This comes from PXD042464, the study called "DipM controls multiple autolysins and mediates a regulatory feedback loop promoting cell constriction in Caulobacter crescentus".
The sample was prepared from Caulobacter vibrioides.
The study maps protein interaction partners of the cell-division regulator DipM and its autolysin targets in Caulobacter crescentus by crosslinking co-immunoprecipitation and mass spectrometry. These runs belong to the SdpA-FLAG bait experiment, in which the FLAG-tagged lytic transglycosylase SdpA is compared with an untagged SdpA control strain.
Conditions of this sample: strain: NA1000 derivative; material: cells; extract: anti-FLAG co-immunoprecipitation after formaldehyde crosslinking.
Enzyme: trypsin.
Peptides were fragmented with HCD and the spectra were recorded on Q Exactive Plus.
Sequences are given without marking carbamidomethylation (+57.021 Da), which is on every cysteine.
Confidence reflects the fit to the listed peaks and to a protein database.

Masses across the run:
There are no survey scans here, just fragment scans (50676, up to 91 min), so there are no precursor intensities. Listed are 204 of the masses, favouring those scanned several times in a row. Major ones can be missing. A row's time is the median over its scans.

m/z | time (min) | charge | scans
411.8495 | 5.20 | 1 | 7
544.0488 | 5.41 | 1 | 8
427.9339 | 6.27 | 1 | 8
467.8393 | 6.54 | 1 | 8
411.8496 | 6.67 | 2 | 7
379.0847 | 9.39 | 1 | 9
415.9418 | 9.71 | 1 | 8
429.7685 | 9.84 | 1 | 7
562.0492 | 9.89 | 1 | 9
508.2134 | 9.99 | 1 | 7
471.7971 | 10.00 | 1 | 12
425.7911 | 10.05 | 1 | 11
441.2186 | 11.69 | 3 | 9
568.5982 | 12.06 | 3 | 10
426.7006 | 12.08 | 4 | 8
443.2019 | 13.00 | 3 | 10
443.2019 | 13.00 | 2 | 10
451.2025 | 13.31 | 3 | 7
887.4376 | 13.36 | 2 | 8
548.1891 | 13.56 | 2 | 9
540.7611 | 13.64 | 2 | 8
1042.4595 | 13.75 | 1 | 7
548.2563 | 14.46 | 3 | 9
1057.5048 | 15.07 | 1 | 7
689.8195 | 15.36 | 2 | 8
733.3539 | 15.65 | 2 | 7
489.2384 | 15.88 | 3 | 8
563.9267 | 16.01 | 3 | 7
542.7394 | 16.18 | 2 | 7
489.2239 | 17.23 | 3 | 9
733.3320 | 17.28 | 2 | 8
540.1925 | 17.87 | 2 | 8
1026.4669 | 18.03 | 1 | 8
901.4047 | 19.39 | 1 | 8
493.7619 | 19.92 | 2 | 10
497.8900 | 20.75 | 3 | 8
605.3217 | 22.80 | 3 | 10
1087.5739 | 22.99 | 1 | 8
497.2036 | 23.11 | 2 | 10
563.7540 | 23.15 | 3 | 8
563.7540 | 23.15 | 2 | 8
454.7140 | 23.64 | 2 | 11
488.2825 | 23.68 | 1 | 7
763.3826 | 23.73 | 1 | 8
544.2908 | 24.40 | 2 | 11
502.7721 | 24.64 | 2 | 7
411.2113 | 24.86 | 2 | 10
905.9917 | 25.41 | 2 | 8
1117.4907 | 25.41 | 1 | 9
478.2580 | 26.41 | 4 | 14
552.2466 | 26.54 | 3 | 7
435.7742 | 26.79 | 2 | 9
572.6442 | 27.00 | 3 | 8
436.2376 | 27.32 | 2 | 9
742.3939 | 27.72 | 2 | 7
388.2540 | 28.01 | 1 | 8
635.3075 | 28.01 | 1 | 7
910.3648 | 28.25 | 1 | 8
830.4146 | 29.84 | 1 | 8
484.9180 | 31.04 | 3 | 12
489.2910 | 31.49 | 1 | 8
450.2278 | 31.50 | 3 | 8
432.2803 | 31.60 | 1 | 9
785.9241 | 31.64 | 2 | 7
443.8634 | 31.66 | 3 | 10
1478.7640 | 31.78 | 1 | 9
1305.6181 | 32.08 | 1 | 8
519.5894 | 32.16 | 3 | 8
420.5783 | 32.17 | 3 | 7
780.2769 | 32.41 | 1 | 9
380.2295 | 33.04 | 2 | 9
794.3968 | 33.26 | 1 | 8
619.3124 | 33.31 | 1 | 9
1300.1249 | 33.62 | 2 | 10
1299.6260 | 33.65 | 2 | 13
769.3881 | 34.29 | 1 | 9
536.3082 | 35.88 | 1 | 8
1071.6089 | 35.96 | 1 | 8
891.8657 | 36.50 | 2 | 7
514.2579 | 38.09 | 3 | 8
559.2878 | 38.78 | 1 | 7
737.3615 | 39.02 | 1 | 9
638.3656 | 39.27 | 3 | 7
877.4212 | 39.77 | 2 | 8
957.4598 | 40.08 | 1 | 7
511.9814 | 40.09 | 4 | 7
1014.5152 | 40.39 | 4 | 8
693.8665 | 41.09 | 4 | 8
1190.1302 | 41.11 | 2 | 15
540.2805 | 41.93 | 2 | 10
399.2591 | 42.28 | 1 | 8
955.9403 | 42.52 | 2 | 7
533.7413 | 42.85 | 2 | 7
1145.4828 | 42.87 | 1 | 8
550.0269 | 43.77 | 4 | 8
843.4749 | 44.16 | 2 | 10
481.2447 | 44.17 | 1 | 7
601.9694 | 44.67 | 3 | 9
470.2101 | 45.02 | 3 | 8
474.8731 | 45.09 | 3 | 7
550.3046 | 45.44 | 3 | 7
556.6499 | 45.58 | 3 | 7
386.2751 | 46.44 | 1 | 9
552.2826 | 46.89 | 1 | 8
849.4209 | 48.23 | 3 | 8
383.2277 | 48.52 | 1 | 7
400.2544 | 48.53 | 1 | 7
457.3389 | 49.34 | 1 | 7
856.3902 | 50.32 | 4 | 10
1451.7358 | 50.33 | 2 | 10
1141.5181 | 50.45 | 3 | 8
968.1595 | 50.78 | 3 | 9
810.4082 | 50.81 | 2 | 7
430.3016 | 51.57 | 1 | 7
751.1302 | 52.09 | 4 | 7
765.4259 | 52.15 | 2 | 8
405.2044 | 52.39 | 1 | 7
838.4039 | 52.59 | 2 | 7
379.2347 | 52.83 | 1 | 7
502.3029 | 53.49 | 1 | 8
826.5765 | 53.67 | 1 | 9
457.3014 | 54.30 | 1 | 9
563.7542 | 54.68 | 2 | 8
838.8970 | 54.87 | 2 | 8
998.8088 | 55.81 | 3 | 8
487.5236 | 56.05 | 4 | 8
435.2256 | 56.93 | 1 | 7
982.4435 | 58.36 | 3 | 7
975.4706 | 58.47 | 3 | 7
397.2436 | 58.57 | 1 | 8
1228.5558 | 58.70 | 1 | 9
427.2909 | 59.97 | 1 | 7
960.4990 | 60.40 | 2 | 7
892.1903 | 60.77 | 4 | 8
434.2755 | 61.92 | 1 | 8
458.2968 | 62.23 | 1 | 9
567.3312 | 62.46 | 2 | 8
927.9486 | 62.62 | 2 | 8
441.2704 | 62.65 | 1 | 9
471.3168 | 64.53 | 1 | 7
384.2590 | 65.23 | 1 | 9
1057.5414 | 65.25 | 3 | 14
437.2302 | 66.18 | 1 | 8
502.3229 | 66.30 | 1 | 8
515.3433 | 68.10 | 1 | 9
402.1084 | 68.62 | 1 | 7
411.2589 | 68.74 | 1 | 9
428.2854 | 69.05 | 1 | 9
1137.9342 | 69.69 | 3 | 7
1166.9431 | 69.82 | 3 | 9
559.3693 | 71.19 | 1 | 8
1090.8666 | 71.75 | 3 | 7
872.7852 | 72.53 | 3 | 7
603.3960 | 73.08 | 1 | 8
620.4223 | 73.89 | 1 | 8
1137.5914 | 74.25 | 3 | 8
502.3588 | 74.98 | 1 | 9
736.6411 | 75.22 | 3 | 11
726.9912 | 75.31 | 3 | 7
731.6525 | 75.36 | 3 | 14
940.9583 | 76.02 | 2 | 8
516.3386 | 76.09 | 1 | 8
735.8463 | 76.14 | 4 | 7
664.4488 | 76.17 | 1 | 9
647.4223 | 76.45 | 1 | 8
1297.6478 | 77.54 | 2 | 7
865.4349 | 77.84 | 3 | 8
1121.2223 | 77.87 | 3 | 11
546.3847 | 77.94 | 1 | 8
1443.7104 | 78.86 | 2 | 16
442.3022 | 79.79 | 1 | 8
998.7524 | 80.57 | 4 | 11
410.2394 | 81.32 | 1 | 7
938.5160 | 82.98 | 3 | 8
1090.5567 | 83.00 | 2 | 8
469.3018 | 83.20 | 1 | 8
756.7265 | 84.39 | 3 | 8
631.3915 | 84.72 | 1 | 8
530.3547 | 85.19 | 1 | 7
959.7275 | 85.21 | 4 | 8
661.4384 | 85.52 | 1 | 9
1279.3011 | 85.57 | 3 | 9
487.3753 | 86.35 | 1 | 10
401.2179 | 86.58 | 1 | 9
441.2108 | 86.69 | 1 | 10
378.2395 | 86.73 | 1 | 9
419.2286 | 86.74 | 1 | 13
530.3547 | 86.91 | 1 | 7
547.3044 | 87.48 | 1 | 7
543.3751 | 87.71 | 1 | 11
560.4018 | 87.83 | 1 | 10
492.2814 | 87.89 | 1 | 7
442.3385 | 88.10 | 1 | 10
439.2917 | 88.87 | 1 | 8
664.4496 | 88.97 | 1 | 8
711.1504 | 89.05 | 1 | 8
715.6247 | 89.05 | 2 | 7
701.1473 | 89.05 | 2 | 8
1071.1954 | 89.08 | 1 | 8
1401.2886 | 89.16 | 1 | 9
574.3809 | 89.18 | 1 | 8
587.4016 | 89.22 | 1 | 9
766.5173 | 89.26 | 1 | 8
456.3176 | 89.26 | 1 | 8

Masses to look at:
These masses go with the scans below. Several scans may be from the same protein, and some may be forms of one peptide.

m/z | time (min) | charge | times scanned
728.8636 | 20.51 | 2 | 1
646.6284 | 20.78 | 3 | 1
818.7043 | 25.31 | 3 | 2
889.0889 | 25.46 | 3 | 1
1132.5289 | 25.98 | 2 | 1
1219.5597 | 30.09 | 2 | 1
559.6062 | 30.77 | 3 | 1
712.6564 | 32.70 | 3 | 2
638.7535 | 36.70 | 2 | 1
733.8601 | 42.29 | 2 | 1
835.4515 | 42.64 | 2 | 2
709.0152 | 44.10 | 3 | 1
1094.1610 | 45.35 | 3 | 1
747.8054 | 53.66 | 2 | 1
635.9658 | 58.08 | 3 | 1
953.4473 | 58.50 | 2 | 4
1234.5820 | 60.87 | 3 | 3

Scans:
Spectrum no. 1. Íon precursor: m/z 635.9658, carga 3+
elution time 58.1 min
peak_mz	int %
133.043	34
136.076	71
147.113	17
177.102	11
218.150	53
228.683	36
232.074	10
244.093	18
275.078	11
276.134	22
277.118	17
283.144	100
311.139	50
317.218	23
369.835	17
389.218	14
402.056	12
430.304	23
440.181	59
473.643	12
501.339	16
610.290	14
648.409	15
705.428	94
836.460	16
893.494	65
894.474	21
Fragment assignments: 133.043: C(cam) immonium | 136.076: Y immonium | 147.113: y1 | 218.150: y2 | 232.074: internal AC | 244.093: internal NE | 275.078: internal CN | 276.134: internal GFA | 277.118: internal FE | 283.144: a2 | 311.139: b2 | 317.218: y3 | 389.218: internal GFAL | 430.304: y4 | 440.181: b3 | 501.339: y5 | 610.290: b5 | 648.409: y6 | 705.428: y7 | 893.494: y9
First choice: YFEVACNEGMGFALVAK
Confidence: 0.99
Protein: Uncharacterized protein (CCNA_00398, A0A0H3C6R0)

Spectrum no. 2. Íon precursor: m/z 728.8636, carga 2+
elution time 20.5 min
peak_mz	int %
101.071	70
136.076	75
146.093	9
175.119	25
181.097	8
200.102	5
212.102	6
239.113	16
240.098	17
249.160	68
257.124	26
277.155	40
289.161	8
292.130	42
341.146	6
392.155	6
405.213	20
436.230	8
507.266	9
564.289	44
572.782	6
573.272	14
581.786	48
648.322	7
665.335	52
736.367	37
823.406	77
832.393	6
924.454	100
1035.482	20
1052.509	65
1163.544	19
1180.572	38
Fragment assignments: 101.071: Q immonium | 136.076: Y immonium | 175.119: y1 | 249.160: a2 | 257.124: internal QQ | 277.155: b2 | 289.161: y2 | 292.130: internal YQ | 405.213: b3 | 436.230: y3 | 507.266: y4 | 564.289: y5 | 581.786: y11-18^2+ | 665.335: y6 | 736.367: y7 | 823.406: y8 | 924.454: y9 | 1035.482: y10-17 | 1052.509: y10 | 1163.544: y11-17 | 1180.572: y11
First choice: IYQQTSATGAFNR
Confidence: 0.99
Protein: Uncharacterized protein (CCNA_00398, A0A0H3C6R0)

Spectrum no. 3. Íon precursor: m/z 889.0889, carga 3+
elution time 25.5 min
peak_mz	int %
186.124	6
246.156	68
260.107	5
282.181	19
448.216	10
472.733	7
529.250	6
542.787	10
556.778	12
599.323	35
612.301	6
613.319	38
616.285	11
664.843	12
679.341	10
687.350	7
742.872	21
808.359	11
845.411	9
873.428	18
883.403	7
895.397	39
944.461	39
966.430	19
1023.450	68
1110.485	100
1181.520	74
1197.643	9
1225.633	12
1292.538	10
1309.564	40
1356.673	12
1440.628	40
Fragment assignments: 246.156: y2 | 260.107: internal MQ | 282.181: internal PAI | 448.216: y4 | 472.733: b9^2+ | 556.778: b11^2+ | 613.319: b12^2+ | 616.285: b6 | 742.872: b14^2+ | 808.359: y7 | 873.428: b8 | 883.403: prec-17^3+ | 895.397: y8 | 944.461: b9 | 966.430: y9 | 1023.450: y10 | 1110.485: y11 | 1181.520: y12 | 1197.643: a12 | 1225.633: b12 | 1292.538: y13-17 | 1309.564: y13 | 1356.673: b13 | 1440.628: y14
First choice: AREAGMKEAPAIMQASGASCTVSDAR
Confidence: 0.99
Protein: Uncharacterized protein (CCNA_00398, A0A0H3C6R0)

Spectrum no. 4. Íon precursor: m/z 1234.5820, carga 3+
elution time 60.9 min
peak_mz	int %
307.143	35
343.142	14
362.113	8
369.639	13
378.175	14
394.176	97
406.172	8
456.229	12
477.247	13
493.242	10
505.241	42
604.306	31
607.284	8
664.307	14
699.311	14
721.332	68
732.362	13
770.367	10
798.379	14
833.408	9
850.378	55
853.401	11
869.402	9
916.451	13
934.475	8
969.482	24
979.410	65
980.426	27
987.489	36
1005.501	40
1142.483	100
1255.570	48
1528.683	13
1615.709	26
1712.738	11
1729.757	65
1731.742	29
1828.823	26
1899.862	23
Fragment assignments: 307.143: y2 | 343.142: internal PMN | 362.113: internal NSC | 378.175: a5 | 394.176: y3 | 406.172: b5 | 456.229: internal PMNI | 477.247: a6 | 493.242: y4 | 505.241: b6 | 604.306: b7 | 607.284: y5 | 664.307: y6 | 721.332: y7 | 732.362: b8 | 833.408: b9 | 850.378: y8 | 916.451: b10-18 | 934.475: b10 | 979.410: y9 | 987.489: b11-18 | 1005.501: b11 | 1142.483: y10 | 1255.570: y11 | 1528.683: y13 | 1615.709: y14 | 1712.738: y15-17 | 1729.757: y15 | 1828.823: y16 | 1899.862: y17
First choice: GGAGYVVQTTAPMNIGGEVAVNSCLLYEEGGNVSCK
Confidence: 0.99
Protein: Uncharacterized protein (CCNA_00398, A0A0H3C6R0)

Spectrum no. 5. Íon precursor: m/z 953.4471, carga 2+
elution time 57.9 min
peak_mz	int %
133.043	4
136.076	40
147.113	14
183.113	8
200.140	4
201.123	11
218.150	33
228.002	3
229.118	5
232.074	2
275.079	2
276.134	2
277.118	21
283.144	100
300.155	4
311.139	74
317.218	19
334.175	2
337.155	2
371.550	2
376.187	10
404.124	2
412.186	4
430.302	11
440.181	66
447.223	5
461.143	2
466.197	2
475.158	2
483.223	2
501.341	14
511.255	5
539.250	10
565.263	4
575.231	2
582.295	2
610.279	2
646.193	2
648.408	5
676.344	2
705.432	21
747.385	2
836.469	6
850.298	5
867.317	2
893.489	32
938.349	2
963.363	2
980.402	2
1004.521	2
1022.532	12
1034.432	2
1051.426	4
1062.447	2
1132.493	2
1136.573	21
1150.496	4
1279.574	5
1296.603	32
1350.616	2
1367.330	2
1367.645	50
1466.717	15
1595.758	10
Same neutral mass as scan 1, in a different charge state and at about the same time. Recurring here: that scan's y1, y2, y3, y4, y5, y6, y7 and y9.
Fragment assignments: 133.043: C(cam) immonium | 136.076: Y immonium | 147.113: y1 | 200.140: y2-18 | 201.123: y2-17 | 218.150: y2 | 229.118: internal EV | 232.074: internal AC | 275.079: internal CN | 276.134: internal GFA | 277.118: internal FE | 283.144: a2 | 300.155: internal EVA | 311.139: b2 | 317.218: y3 | 376.187: internal FEV | 404.124: internal CNE | 412.186: a3 | 430.302: y4 | 440.181: b3 | 447.223: internal FEVA | 461.143: internal CNEG | 475.158: internal ACNE | 501.341: y5 | 511.255: a4 | 539.250: b4 | 648.408: y6 | 705.432: y7 | 836.469: y8 | 893.489: y9 | 1004.521: y10-18 | 1022.532: y10 | 1136.573: y11 | 1279.574: y12-17 | 1296.603: y12 | 1350.616: y13-17 | 1367.645: y13 | 1466.717: y14 | 1595.758: y15
First choice: YFEVACNEGMGFALVAK
Confidence: 0.99
Protein: Uncharacterized protein (CCNA_00398, A0A0H3C6R0)

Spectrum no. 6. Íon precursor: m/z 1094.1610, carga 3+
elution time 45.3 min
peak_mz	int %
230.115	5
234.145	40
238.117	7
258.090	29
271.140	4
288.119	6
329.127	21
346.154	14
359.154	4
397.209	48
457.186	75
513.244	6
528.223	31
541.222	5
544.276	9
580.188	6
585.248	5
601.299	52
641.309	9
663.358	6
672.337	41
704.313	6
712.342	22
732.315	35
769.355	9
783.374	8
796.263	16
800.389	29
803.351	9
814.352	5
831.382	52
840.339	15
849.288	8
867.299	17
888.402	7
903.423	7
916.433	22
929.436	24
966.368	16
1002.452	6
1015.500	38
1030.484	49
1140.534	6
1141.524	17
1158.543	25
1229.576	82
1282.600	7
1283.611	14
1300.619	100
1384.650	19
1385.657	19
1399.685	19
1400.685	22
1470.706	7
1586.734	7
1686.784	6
Fragment assignments: 230.115: internal QT | 234.145: y2 | 258.090: internal PC | 271.140: internal AQA | 288.119: internal TDA | 329.127: internal PCA | 359.154: internal QTE | 397.209: y3 | 457.186: internal PCAQ | 513.244: b5 | 528.223: internal PCAQA | 544.276: y4 | 585.248: internal PCAQAG | 601.299: y5 | 641.309: b6 | 672.337: y6 | 712.342: b7 | 769.355: b8 | 783.374: y7-17 | 800.389: y7 | 916.433: b9 | 929.436: y8 | 1015.500: b10 | 1030.484: y9 | 1140.534: y10-18 | 1141.524: y10-17 | 1158.543: y10 | 1229.576: y11 | 1282.600: y12-18 | 1300.619: y12 | 1399.685: y13 | 1400.685: y13 M+1 | 1470.706: y14 | 1686.784: y16
First choice: AIPCAQAGFVGGGCTM[+15.9949]TDAVAAQTEQAGFYSK
Confidence: 0.99
Protein: Uncharacterized protein (CCNA_00398, A0A0H3C6R0)

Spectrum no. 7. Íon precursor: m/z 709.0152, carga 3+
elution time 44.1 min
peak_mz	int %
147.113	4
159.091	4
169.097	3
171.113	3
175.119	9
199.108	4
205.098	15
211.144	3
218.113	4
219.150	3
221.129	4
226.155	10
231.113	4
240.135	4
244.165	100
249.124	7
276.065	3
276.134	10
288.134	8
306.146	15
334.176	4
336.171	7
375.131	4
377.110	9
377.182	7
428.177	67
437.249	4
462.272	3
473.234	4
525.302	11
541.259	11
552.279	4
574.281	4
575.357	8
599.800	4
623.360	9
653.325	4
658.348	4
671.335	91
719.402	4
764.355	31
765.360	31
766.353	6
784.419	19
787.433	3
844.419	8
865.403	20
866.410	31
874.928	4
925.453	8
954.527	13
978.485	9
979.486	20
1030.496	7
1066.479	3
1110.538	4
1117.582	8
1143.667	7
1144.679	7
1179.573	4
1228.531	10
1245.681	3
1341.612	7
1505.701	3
Fragment assignments: 147.113: y1 | 171.113: internal GL | 199.108: internal PT | 205.098: internal GF | 211.144: internal LP | 221.129: internal FT-28 | 226.155: y2-18 | 231.113: internal FT-18 | 244.165: y2 | 249.124: internal FT | 276.065: internal CD | 276.134: b3 | 288.134: internal GFT-18 | 306.146: internal GFT | 334.176: internal YGL | 336.171: y6^2+ | 375.131: internal CDV | 377.110: internal TCD | 377.182: b4 | 428.177: internal PTND | 462.272: internal KYGL | 473.234: y4 | 574.281: y5 | 653.325: y6-18 | 671.335: y6 | 784.419: y7 | 866.410: y15-17^2+ | 874.928: y15^2+ | 925.453: y16^2+ | 954.527: y9 | 1117.582: y10 | 1228.531: b11 | 1245.681: y11 | 1341.612: b12
First choice: AGFTCDVEKYGLLPTNDPK
Confidence: 0.99
Protein: Uncharacterized protein (CCNA_00398, A0A0H3C6R0)

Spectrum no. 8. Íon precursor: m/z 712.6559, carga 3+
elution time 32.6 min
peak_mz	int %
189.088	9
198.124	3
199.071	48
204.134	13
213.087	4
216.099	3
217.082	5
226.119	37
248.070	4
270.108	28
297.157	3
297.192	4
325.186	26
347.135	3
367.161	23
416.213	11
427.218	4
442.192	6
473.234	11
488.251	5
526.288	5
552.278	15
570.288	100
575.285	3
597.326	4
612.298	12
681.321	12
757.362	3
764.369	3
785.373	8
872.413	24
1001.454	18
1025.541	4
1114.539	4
Fragment assignments: 189.088: a2 | 198.124: internal PQ-28 | 199.071: b2-18 | 204.134: y2 | 213.087: internal PD | 216.099: internal SQ | 217.082: b2 | 226.119: internal PQ | 248.070: internal SC | 270.108: b3-18 | 297.157: internal APQ | 325.186: internal PQV | 367.161: b4-18 | 416.213: y4 | 473.234: y5 | 488.251: internal PQVY | 552.278: y6-18 | 570.288: y6 | 575.285: internal PQVYS | 612.298: b6 | 681.321: y7-17 | 785.373: y8 | 872.413: y9 | 1001.454: y10 | 1114.539: y11
First choice: DTAPQVYSCLESSQPGPDGK
Confidence: 0.99
Protein: Uncharacterized protein (CCNA_00398, A0A0H3C6R0)

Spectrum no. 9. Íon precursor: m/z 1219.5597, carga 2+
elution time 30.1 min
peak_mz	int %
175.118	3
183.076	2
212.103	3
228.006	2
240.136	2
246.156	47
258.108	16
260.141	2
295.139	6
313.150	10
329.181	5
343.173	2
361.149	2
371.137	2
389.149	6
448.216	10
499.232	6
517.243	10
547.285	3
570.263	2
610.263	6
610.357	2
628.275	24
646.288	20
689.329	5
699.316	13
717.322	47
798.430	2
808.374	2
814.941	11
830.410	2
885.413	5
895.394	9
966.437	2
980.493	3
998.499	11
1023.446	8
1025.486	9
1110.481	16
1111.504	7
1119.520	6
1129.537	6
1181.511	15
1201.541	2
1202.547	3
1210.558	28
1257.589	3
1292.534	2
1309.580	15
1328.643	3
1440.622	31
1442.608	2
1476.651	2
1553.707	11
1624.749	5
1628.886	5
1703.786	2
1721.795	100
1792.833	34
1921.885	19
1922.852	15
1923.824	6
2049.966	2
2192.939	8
Against scan 3, the neutral mass is about 227.14 Da lighter. Recurring here: that scan's y4, y8, y9, y10, y11, y12, y13 and y14. Shifted by that mass: that scan's b6 to 389.149 (b4 here), b8 to 646.288 (b6 here), b9 to 717.322 (b7 here), b12 to 998.499 (b10 here), b13 to 1129.537 (b11 here).
Fragment assignments: 175.118: y1 | 183.076: b2-18 | 240.136: internal APA | 246.156: y2 | 258.108: b3 | 260.141: internal MK | 329.181: internal KEA | 343.173: y3-18 | 371.137: b4-18 | 389.149: b4 | 448.216: y4 | 499.232: b5-18 | 517.243: b5 | 547.285: y5 | 628.275: b6-18 | 646.288: b6 | 689.329: a7 | 699.316: b7-18 | 717.322: b7 | 885.413: b9 | 895.394: y8 | 966.437: y9 | 980.493: b10-18 | 998.499: b10 | 1023.446: y10 | 1025.486: y20^2+ | 1110.481: y11 | 1119.520: y22^2+ | 1129.537: b11 | 1181.511: y12 | 1210.558: prec-18^2+ | 1257.589: b12 | 1309.580: y13 | 1328.643: b13 | 1440.622: y14 | 1553.707: y15 | 1624.749: y16 | 1703.786: y17-18 | 1721.795: y17 | 1792.833: y18 | 1921.885: y19 | 2049.966: y20 | 2192.939: b22
First choice: EAGMKEAPAIMQASGASCTVSDAR
Confidence: 0.99
Protein: Uncharacterized protein (CCNA_00398, A0A0H3C6R0)

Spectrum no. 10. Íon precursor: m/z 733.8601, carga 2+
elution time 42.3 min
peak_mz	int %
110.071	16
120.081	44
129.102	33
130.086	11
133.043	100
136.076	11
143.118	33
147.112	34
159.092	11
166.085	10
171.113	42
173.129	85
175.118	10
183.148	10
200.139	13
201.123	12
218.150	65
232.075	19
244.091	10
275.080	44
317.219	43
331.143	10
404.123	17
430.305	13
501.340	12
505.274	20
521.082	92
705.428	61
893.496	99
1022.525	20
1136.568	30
Compared with scan 1, this peptide measures about 439.17 Da lighter. Recurring here: that scan's y1, y2, y3, y4, y5, y7 and y9.
Fragment assignments: 120.081: F immonium | 129.102: y1-18 | 130.086: y1-17 | 133.043: C(cam) immonium | 143.118: a2 | 147.112: y1 | 171.113: b2 | 200.139: y2-18 | 201.123: y2-17 | 218.150: y2 | 232.075: internal AC | 244.091: internal NE | 275.080: internal CN | 317.219: y3 | 331.143: b3 | 404.123: internal CNE | 430.305: y4 | 501.340: y5 | 705.428: y7 | 893.496: y9 | 1022.525: y10 | 1136.568: y11
First choice: VACNEGMGFALVAK
Confidence: 0.99
Protein: Uncharacterized protein (CCNA_00398, A0A0H3C6R0)

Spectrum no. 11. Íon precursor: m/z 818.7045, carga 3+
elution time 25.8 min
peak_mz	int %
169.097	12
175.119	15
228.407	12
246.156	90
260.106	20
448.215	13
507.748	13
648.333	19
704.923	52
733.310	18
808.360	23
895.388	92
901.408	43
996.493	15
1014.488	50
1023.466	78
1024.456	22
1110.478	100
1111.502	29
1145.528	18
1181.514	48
Relative to scan 9, the neutral mass is about 15.99 Da heavier. The peaks in common include scan 9's y1, y2, y4, y8, y11 and y12. Moved by the same mass: that scan's b7 to 733.310, b9 to 901.408, b10 to 1014.488, b11 to 1145.528.
Fragment assignments: 169.097: internal AP | 175.119: y1 | 246.156: y2 | 260.106: internal MQ | 448.215: y4 | 507.748: b10^2+ | 648.333: y6 | 733.310: b7 | 808.360: y7 | 895.388: y8 | 901.408: b9 | 996.493: b10-18 | 1014.488: b10 | 1110.478: y11 | 1145.528: b11 | 1181.514: y12
First choice: EAGM[+15.9949]KEAPAIMQASGASCTVSDAR
Confidence: 0.99
Protein: Uncharacterized protein (CCNA_00398, A0A0H3C6R0)

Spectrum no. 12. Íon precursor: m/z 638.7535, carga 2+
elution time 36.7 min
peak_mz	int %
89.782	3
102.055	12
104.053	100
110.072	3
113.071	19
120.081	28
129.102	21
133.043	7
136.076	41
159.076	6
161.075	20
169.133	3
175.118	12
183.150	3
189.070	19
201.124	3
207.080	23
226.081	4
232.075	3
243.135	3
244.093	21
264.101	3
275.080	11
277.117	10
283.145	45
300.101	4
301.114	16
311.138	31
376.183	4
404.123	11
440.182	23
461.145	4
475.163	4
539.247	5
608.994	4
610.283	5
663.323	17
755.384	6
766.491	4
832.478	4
Compared with scan 1, this peptide measures about 629.38 Da lighter. Recurring here: that scan's b2, b3 and b5.
Fragment assignments: 102.055: E immonium | 104.053: M immonium | 120.081: F immonium | 133.043: C(cam) immonium | 136.076: Y immonium | 189.070: y2-18 | 207.080: y2 | 226.081: internal NE-18 | 232.075: internal AC | 244.093: internal NE | 264.101: y3 | 275.080: internal CN | 277.117: internal FE | 283.145: a2 | 301.114: internal NEG | 311.138: b2 | 376.183: internal FEV | 404.123: internal CNE | 440.182: b3 | 461.145: internal CNEG | 539.247: b4 | 610.283: b5
First choice: YFEVACNEGMG
Confidence: 0.99
Protein: Uncharacterized protein (CCNA_00398, A0A0H3C6R0)

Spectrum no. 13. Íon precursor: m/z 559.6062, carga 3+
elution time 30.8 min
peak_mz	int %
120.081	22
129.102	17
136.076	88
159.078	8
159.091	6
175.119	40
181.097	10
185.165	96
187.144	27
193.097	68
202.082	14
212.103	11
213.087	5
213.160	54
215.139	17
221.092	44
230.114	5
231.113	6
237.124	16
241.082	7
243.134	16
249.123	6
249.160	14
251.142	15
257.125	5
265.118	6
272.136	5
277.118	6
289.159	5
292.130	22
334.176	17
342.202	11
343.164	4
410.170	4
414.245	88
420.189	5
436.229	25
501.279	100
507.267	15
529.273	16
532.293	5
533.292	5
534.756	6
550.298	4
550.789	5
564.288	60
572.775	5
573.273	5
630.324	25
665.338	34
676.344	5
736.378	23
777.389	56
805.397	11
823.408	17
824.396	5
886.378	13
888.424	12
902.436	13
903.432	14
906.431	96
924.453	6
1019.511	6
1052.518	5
Compared with scan 2, the neutral mass is about 220.08 Da heavier. Shared peaks include that scan's y3, y4, y5, y6, y7, y8, y9 and y10.
Fragment assignments: 120.081: F immonium | 136.076: Y immonium | 159.078: internal SA | 175.119: y1 | 193.097: a2 | 212.103: internal QT-18 | 221.092: b2 | 230.114: internal QT | 257.125: internal QQ | 272.136: y2-17 | 289.159: y2 | 292.130: internal YQ | 334.176: b3 | 420.189: internal YQQ | 436.229: y3 | 507.267: y4 | 564.288: y5 | 665.338: y6 | 736.378: y7 | 805.397: y8-18 | 823.408: y8 | 924.453: y9 | 1052.518: y10
First choice: GYIYQQTSATGAFNR
Confidence: 0.99
Protein: Uncharacterized protein (CCNA_00398, A0A0H3C6R0)

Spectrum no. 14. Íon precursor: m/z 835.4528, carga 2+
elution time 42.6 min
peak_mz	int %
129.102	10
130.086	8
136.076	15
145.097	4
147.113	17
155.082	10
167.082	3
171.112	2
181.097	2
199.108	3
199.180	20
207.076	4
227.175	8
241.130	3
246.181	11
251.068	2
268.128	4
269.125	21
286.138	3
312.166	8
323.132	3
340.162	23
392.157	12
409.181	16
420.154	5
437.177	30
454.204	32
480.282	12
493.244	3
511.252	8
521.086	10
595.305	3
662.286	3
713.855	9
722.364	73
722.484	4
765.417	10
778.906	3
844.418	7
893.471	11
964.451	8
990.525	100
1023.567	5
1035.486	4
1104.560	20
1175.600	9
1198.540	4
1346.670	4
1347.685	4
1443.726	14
Fragment assignments: 129.102: y1-18 | 130.086: y1-17 | 136.076: Y immonium | 147.113: y1 | 155.082: internal PG | 171.112: internal GL | 199.180: a2 | 227.175: b2 | 246.181: y2 | 269.125: internal PGN | 286.138: internal GLD | 340.162: internal PGNA | 454.204: internal PGNAN | 480.282: y4 | 511.252: internal PGAGLD | 595.305: y5 | 713.855: y15-17^2+ | 722.364: y15^2+ | 765.417: y7 | 778.906: y16^2+ | 893.471: y9 | 990.525: y10 | 1104.560: y11 | 1175.600: y12 | 1346.670: y14 | 1347.685: y14 M+1 | 1443.726: y15
First choice: ILPGNANPGAGLDAYVK
Confidence: 0.99
Protein: Uncharacterized protein (CCNA_00398, A0A0H3C6R0)

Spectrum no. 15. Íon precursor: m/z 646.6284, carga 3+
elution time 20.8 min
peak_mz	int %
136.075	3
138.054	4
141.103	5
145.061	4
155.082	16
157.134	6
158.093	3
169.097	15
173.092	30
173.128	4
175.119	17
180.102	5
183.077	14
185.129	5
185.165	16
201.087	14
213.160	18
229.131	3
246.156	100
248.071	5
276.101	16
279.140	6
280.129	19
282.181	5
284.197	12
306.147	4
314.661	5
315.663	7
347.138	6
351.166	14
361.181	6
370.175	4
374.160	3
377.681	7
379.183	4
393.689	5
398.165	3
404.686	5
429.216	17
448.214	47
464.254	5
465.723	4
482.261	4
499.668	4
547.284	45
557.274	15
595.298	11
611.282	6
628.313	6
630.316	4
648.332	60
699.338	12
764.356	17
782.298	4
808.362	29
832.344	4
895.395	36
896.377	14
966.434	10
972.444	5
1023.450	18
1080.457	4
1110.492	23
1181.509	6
Compared with scan 11, the neutral mass is about 516.23 Da lighter. Shared peaks include scan 11's y1, y2, y4, y6, y7, y8, y11 and y12.
Fragment assignments: 141.103: internal AP-28 | 145.061: internal SG | 157.134: internal AI-28 | 158.093: y1-17 | 169.097: internal AP | 173.092: a2 | 175.119: y1 | 183.077: b2-18 | 185.129: internal AI | 201.087: b2 | 229.131: y2-17 | 246.156: y2 | 248.071: internal SC | 276.101: internal M[+15.9949]Q | 280.129: b3-18 | 282.181: internal PAI | 315.663: y6-18^2+ | 347.138: internal M[+15.9949]QA | 351.166: b4-18 | 361.181: y3 | 404.686: y7^2+ | 429.216: internal PAIM[+15.9949] | 448.214: y4 | 464.254: b5-18 | 482.261: b5 | 547.284: y5 | 557.274: internal PAIM[+15.9949]Q | 611.282: b6-18 | 628.313: internal PAIM[+15.9949]QA | 630.316: y6-18 | 648.332: y6 | 808.362: y7 | 895.395: y8 | 966.434: y9 | 972.444: b10 | 1023.450: y10 | 1110.492: y11 | 1181.509: y12
First choice: EAPAIM[+15.9949]QASGASCTVSDAR
Confidence: 0.99
Protein: Uncharacterized protein (CCNA_00398, A0A0H3C6R0)

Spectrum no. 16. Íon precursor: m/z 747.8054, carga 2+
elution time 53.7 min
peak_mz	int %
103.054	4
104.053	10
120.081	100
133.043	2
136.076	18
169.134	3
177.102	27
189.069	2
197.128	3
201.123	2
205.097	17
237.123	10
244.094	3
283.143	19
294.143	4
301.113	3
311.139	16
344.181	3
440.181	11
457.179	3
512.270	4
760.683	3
Against scan 1, this peptide measures about 411.28 Da lighter. Recurring here: scan 1's b2 and b3. Moved by the same mass: scan 1's y6 to 237.123 (y2 here), y7 to 294.143 (y3 here).
Fragment assignments: 104.053: M immonium | 120.081: F immonium | 133.043: C(cam) immonium | 136.076: Y immonium | 177.102: internal GF-28 | 189.069: internal GM | 205.097: internal GF | 237.123: y2 | 244.094: internal NE | 283.143: a2 | 294.143: y3 | 301.113: internal NEG | 311.139: b2 | 440.181: b3
First choice: YFEVACNEGMGFA
Confidence: 0.70
Protein: Uncharacterized protein (CCNA_00398, A0A0H3C6R0), if the peptide is right

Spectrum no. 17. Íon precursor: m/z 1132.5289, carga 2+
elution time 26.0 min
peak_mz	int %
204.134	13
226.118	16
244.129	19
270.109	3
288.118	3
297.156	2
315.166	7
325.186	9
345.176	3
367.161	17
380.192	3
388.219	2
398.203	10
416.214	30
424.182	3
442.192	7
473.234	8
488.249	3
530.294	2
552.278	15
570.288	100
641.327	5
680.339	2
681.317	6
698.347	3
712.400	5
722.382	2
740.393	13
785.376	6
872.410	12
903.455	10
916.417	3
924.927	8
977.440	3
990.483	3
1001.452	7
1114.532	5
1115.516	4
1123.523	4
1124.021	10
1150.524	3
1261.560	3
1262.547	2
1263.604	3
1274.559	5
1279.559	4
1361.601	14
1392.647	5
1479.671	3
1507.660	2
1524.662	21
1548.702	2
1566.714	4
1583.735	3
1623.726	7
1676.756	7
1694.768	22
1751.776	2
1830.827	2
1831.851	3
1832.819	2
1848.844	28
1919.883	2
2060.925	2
Relative to scan 8, this peptide measures about 128.10 Da heavier. The peaks in common include that scan's y2, y5, y6, y8, y9, y10 and y11. Shifted by that mass: scan 8's b2 to 345.176 (b3 here), b6 to 740.393 (b7 here).
Fragment assignments: 204.134: y2 | 226.118: b2-18 | 244.129: b2 | 270.109: internal GPD | 288.118: internal DTA | 297.156: internal APQ | 325.186: internal PQV | 345.176: b3 | 367.161: internal PGPD | 380.192: internal QPGP | 388.219: a4 | 398.203: b4-18 | 416.214: b4 | 424.182: internal PGPDG | 473.234: y5 | 488.249: internal PQVY | 552.278: y6-18 | 570.288: y6 | 641.327: b6 | 680.339: y7-18 | 698.347: y7 | 712.400: a7 | 722.382: b7-18 | 740.393: b7 | 785.376: y8 | 872.410: y9 | 903.455: b8 | 916.417: b17-17^2+ | 924.927: b17^2+ | 990.483: b9 | 1001.452: y10 | 1114.532: y11 | 1123.523: prec-18^2+ | 1124.021: prec-17^2+ | 1150.524: b10 | 1263.604: b11 | 1274.559: y12 | 1361.601: y13 | 1392.647: b12 | 1479.671: b13 | 1524.662: y14 | 1548.702: b14-18 | 1566.714: b14 | 1623.726: y15 | 1676.756: b15-18 | 1694.768: b15 | 1751.776: y16 | 1830.827: b17-18 | 1848.844: b17 | 1919.883: y18 | 2060.925: b19
First choice: KDTAPQVYSCLESSQPGPDGK
Confidence: 0.99
Protein: Uncharacterized protein (CCNA_00398, A0A0H3C6R0)

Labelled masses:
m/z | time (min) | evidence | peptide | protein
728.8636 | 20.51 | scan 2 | IYQQTSATGAFNR | Uncharacterized protein (A0A0H3C6R0)
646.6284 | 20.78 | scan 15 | EAPAIM[+15.9949]QASGASCTVSDAR | Uncharacterized protein (A0A0H3C6R0)
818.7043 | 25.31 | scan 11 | EAGM[+15.9949]KEAPAIMQASGASCTVSDAR | Uncharacterized protein (A0A0H3C6R0)
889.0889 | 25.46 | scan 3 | AREAGMKEAPAIMQASGASCTVSDAR | Uncharacterized protein (A0A0H3C6R0)
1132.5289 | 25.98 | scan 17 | KDTAPQVYSCLESSQPGPDGK | Uncharacterized protein (A0A0H3C6R0)
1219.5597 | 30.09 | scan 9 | EAGMKEAPAIMQASGASCTVSDAR | Uncharacterized protein (A0A0H3C6R0)
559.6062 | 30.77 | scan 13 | GYIYQQTSATGAFNR | Uncharacterized protein (A0A0H3C6R0)
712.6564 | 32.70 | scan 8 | DTAPQVYSCLESSQPGPDGK | Uncharacterized protein (A0A0H3C6R0)
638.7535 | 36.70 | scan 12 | YFEVACNEGMG | Uncharacterized protein (A0A0H3C6R0)
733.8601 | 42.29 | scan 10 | VACNEGMGFALVAK | Uncharacterized protein (A0A0H3C6R0)
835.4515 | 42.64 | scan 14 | ILPGNANPGAGLDAYVK | Uncharacterized protein (A0A0H3C6R0)
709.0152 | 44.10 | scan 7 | AGFTCDVEKYGLLPTNDPK | Uncharacterized protein (A0A0H3C6R0)
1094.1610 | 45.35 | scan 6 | AIPCAQAGFVGGGCTM[+15.9949]TDAVAAQTEQAGFYSK | Uncharacterized protein (A0A0H3C6R0)
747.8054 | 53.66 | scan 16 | YFEVACNEGMGFA (uncertain) | Uncharacterized protein (A0A0H3C6R0), if the peptide is right
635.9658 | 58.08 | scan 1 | YFEVACNEGMGFALVAK | Uncharacterized protein (A0A0H3C6R0)
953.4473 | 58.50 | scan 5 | YFEVACNEGMGFALVAK | Uncharacterized protein (A0A0H3C6R0)
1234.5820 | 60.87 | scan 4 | GGAGYVVQTTAPMNIGGEVAVNSCLLYEEGGNVSCK | Uncharacterized protein (A0A0H3C6R0)

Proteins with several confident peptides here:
- Scans 1, 2, 3, 4, 5, 6, 7, 8, 9, 10, 11, 12, 13, 14, 15 and 17: 14 peptides of Uncharacterized protein (CCNA_00398, A0A0H3C6R0). These scans cover residues 42-67, 79-116, 123-139, 168-203, 254-300 and 305-323 of its 452 residues. Scan 16 may belong here too.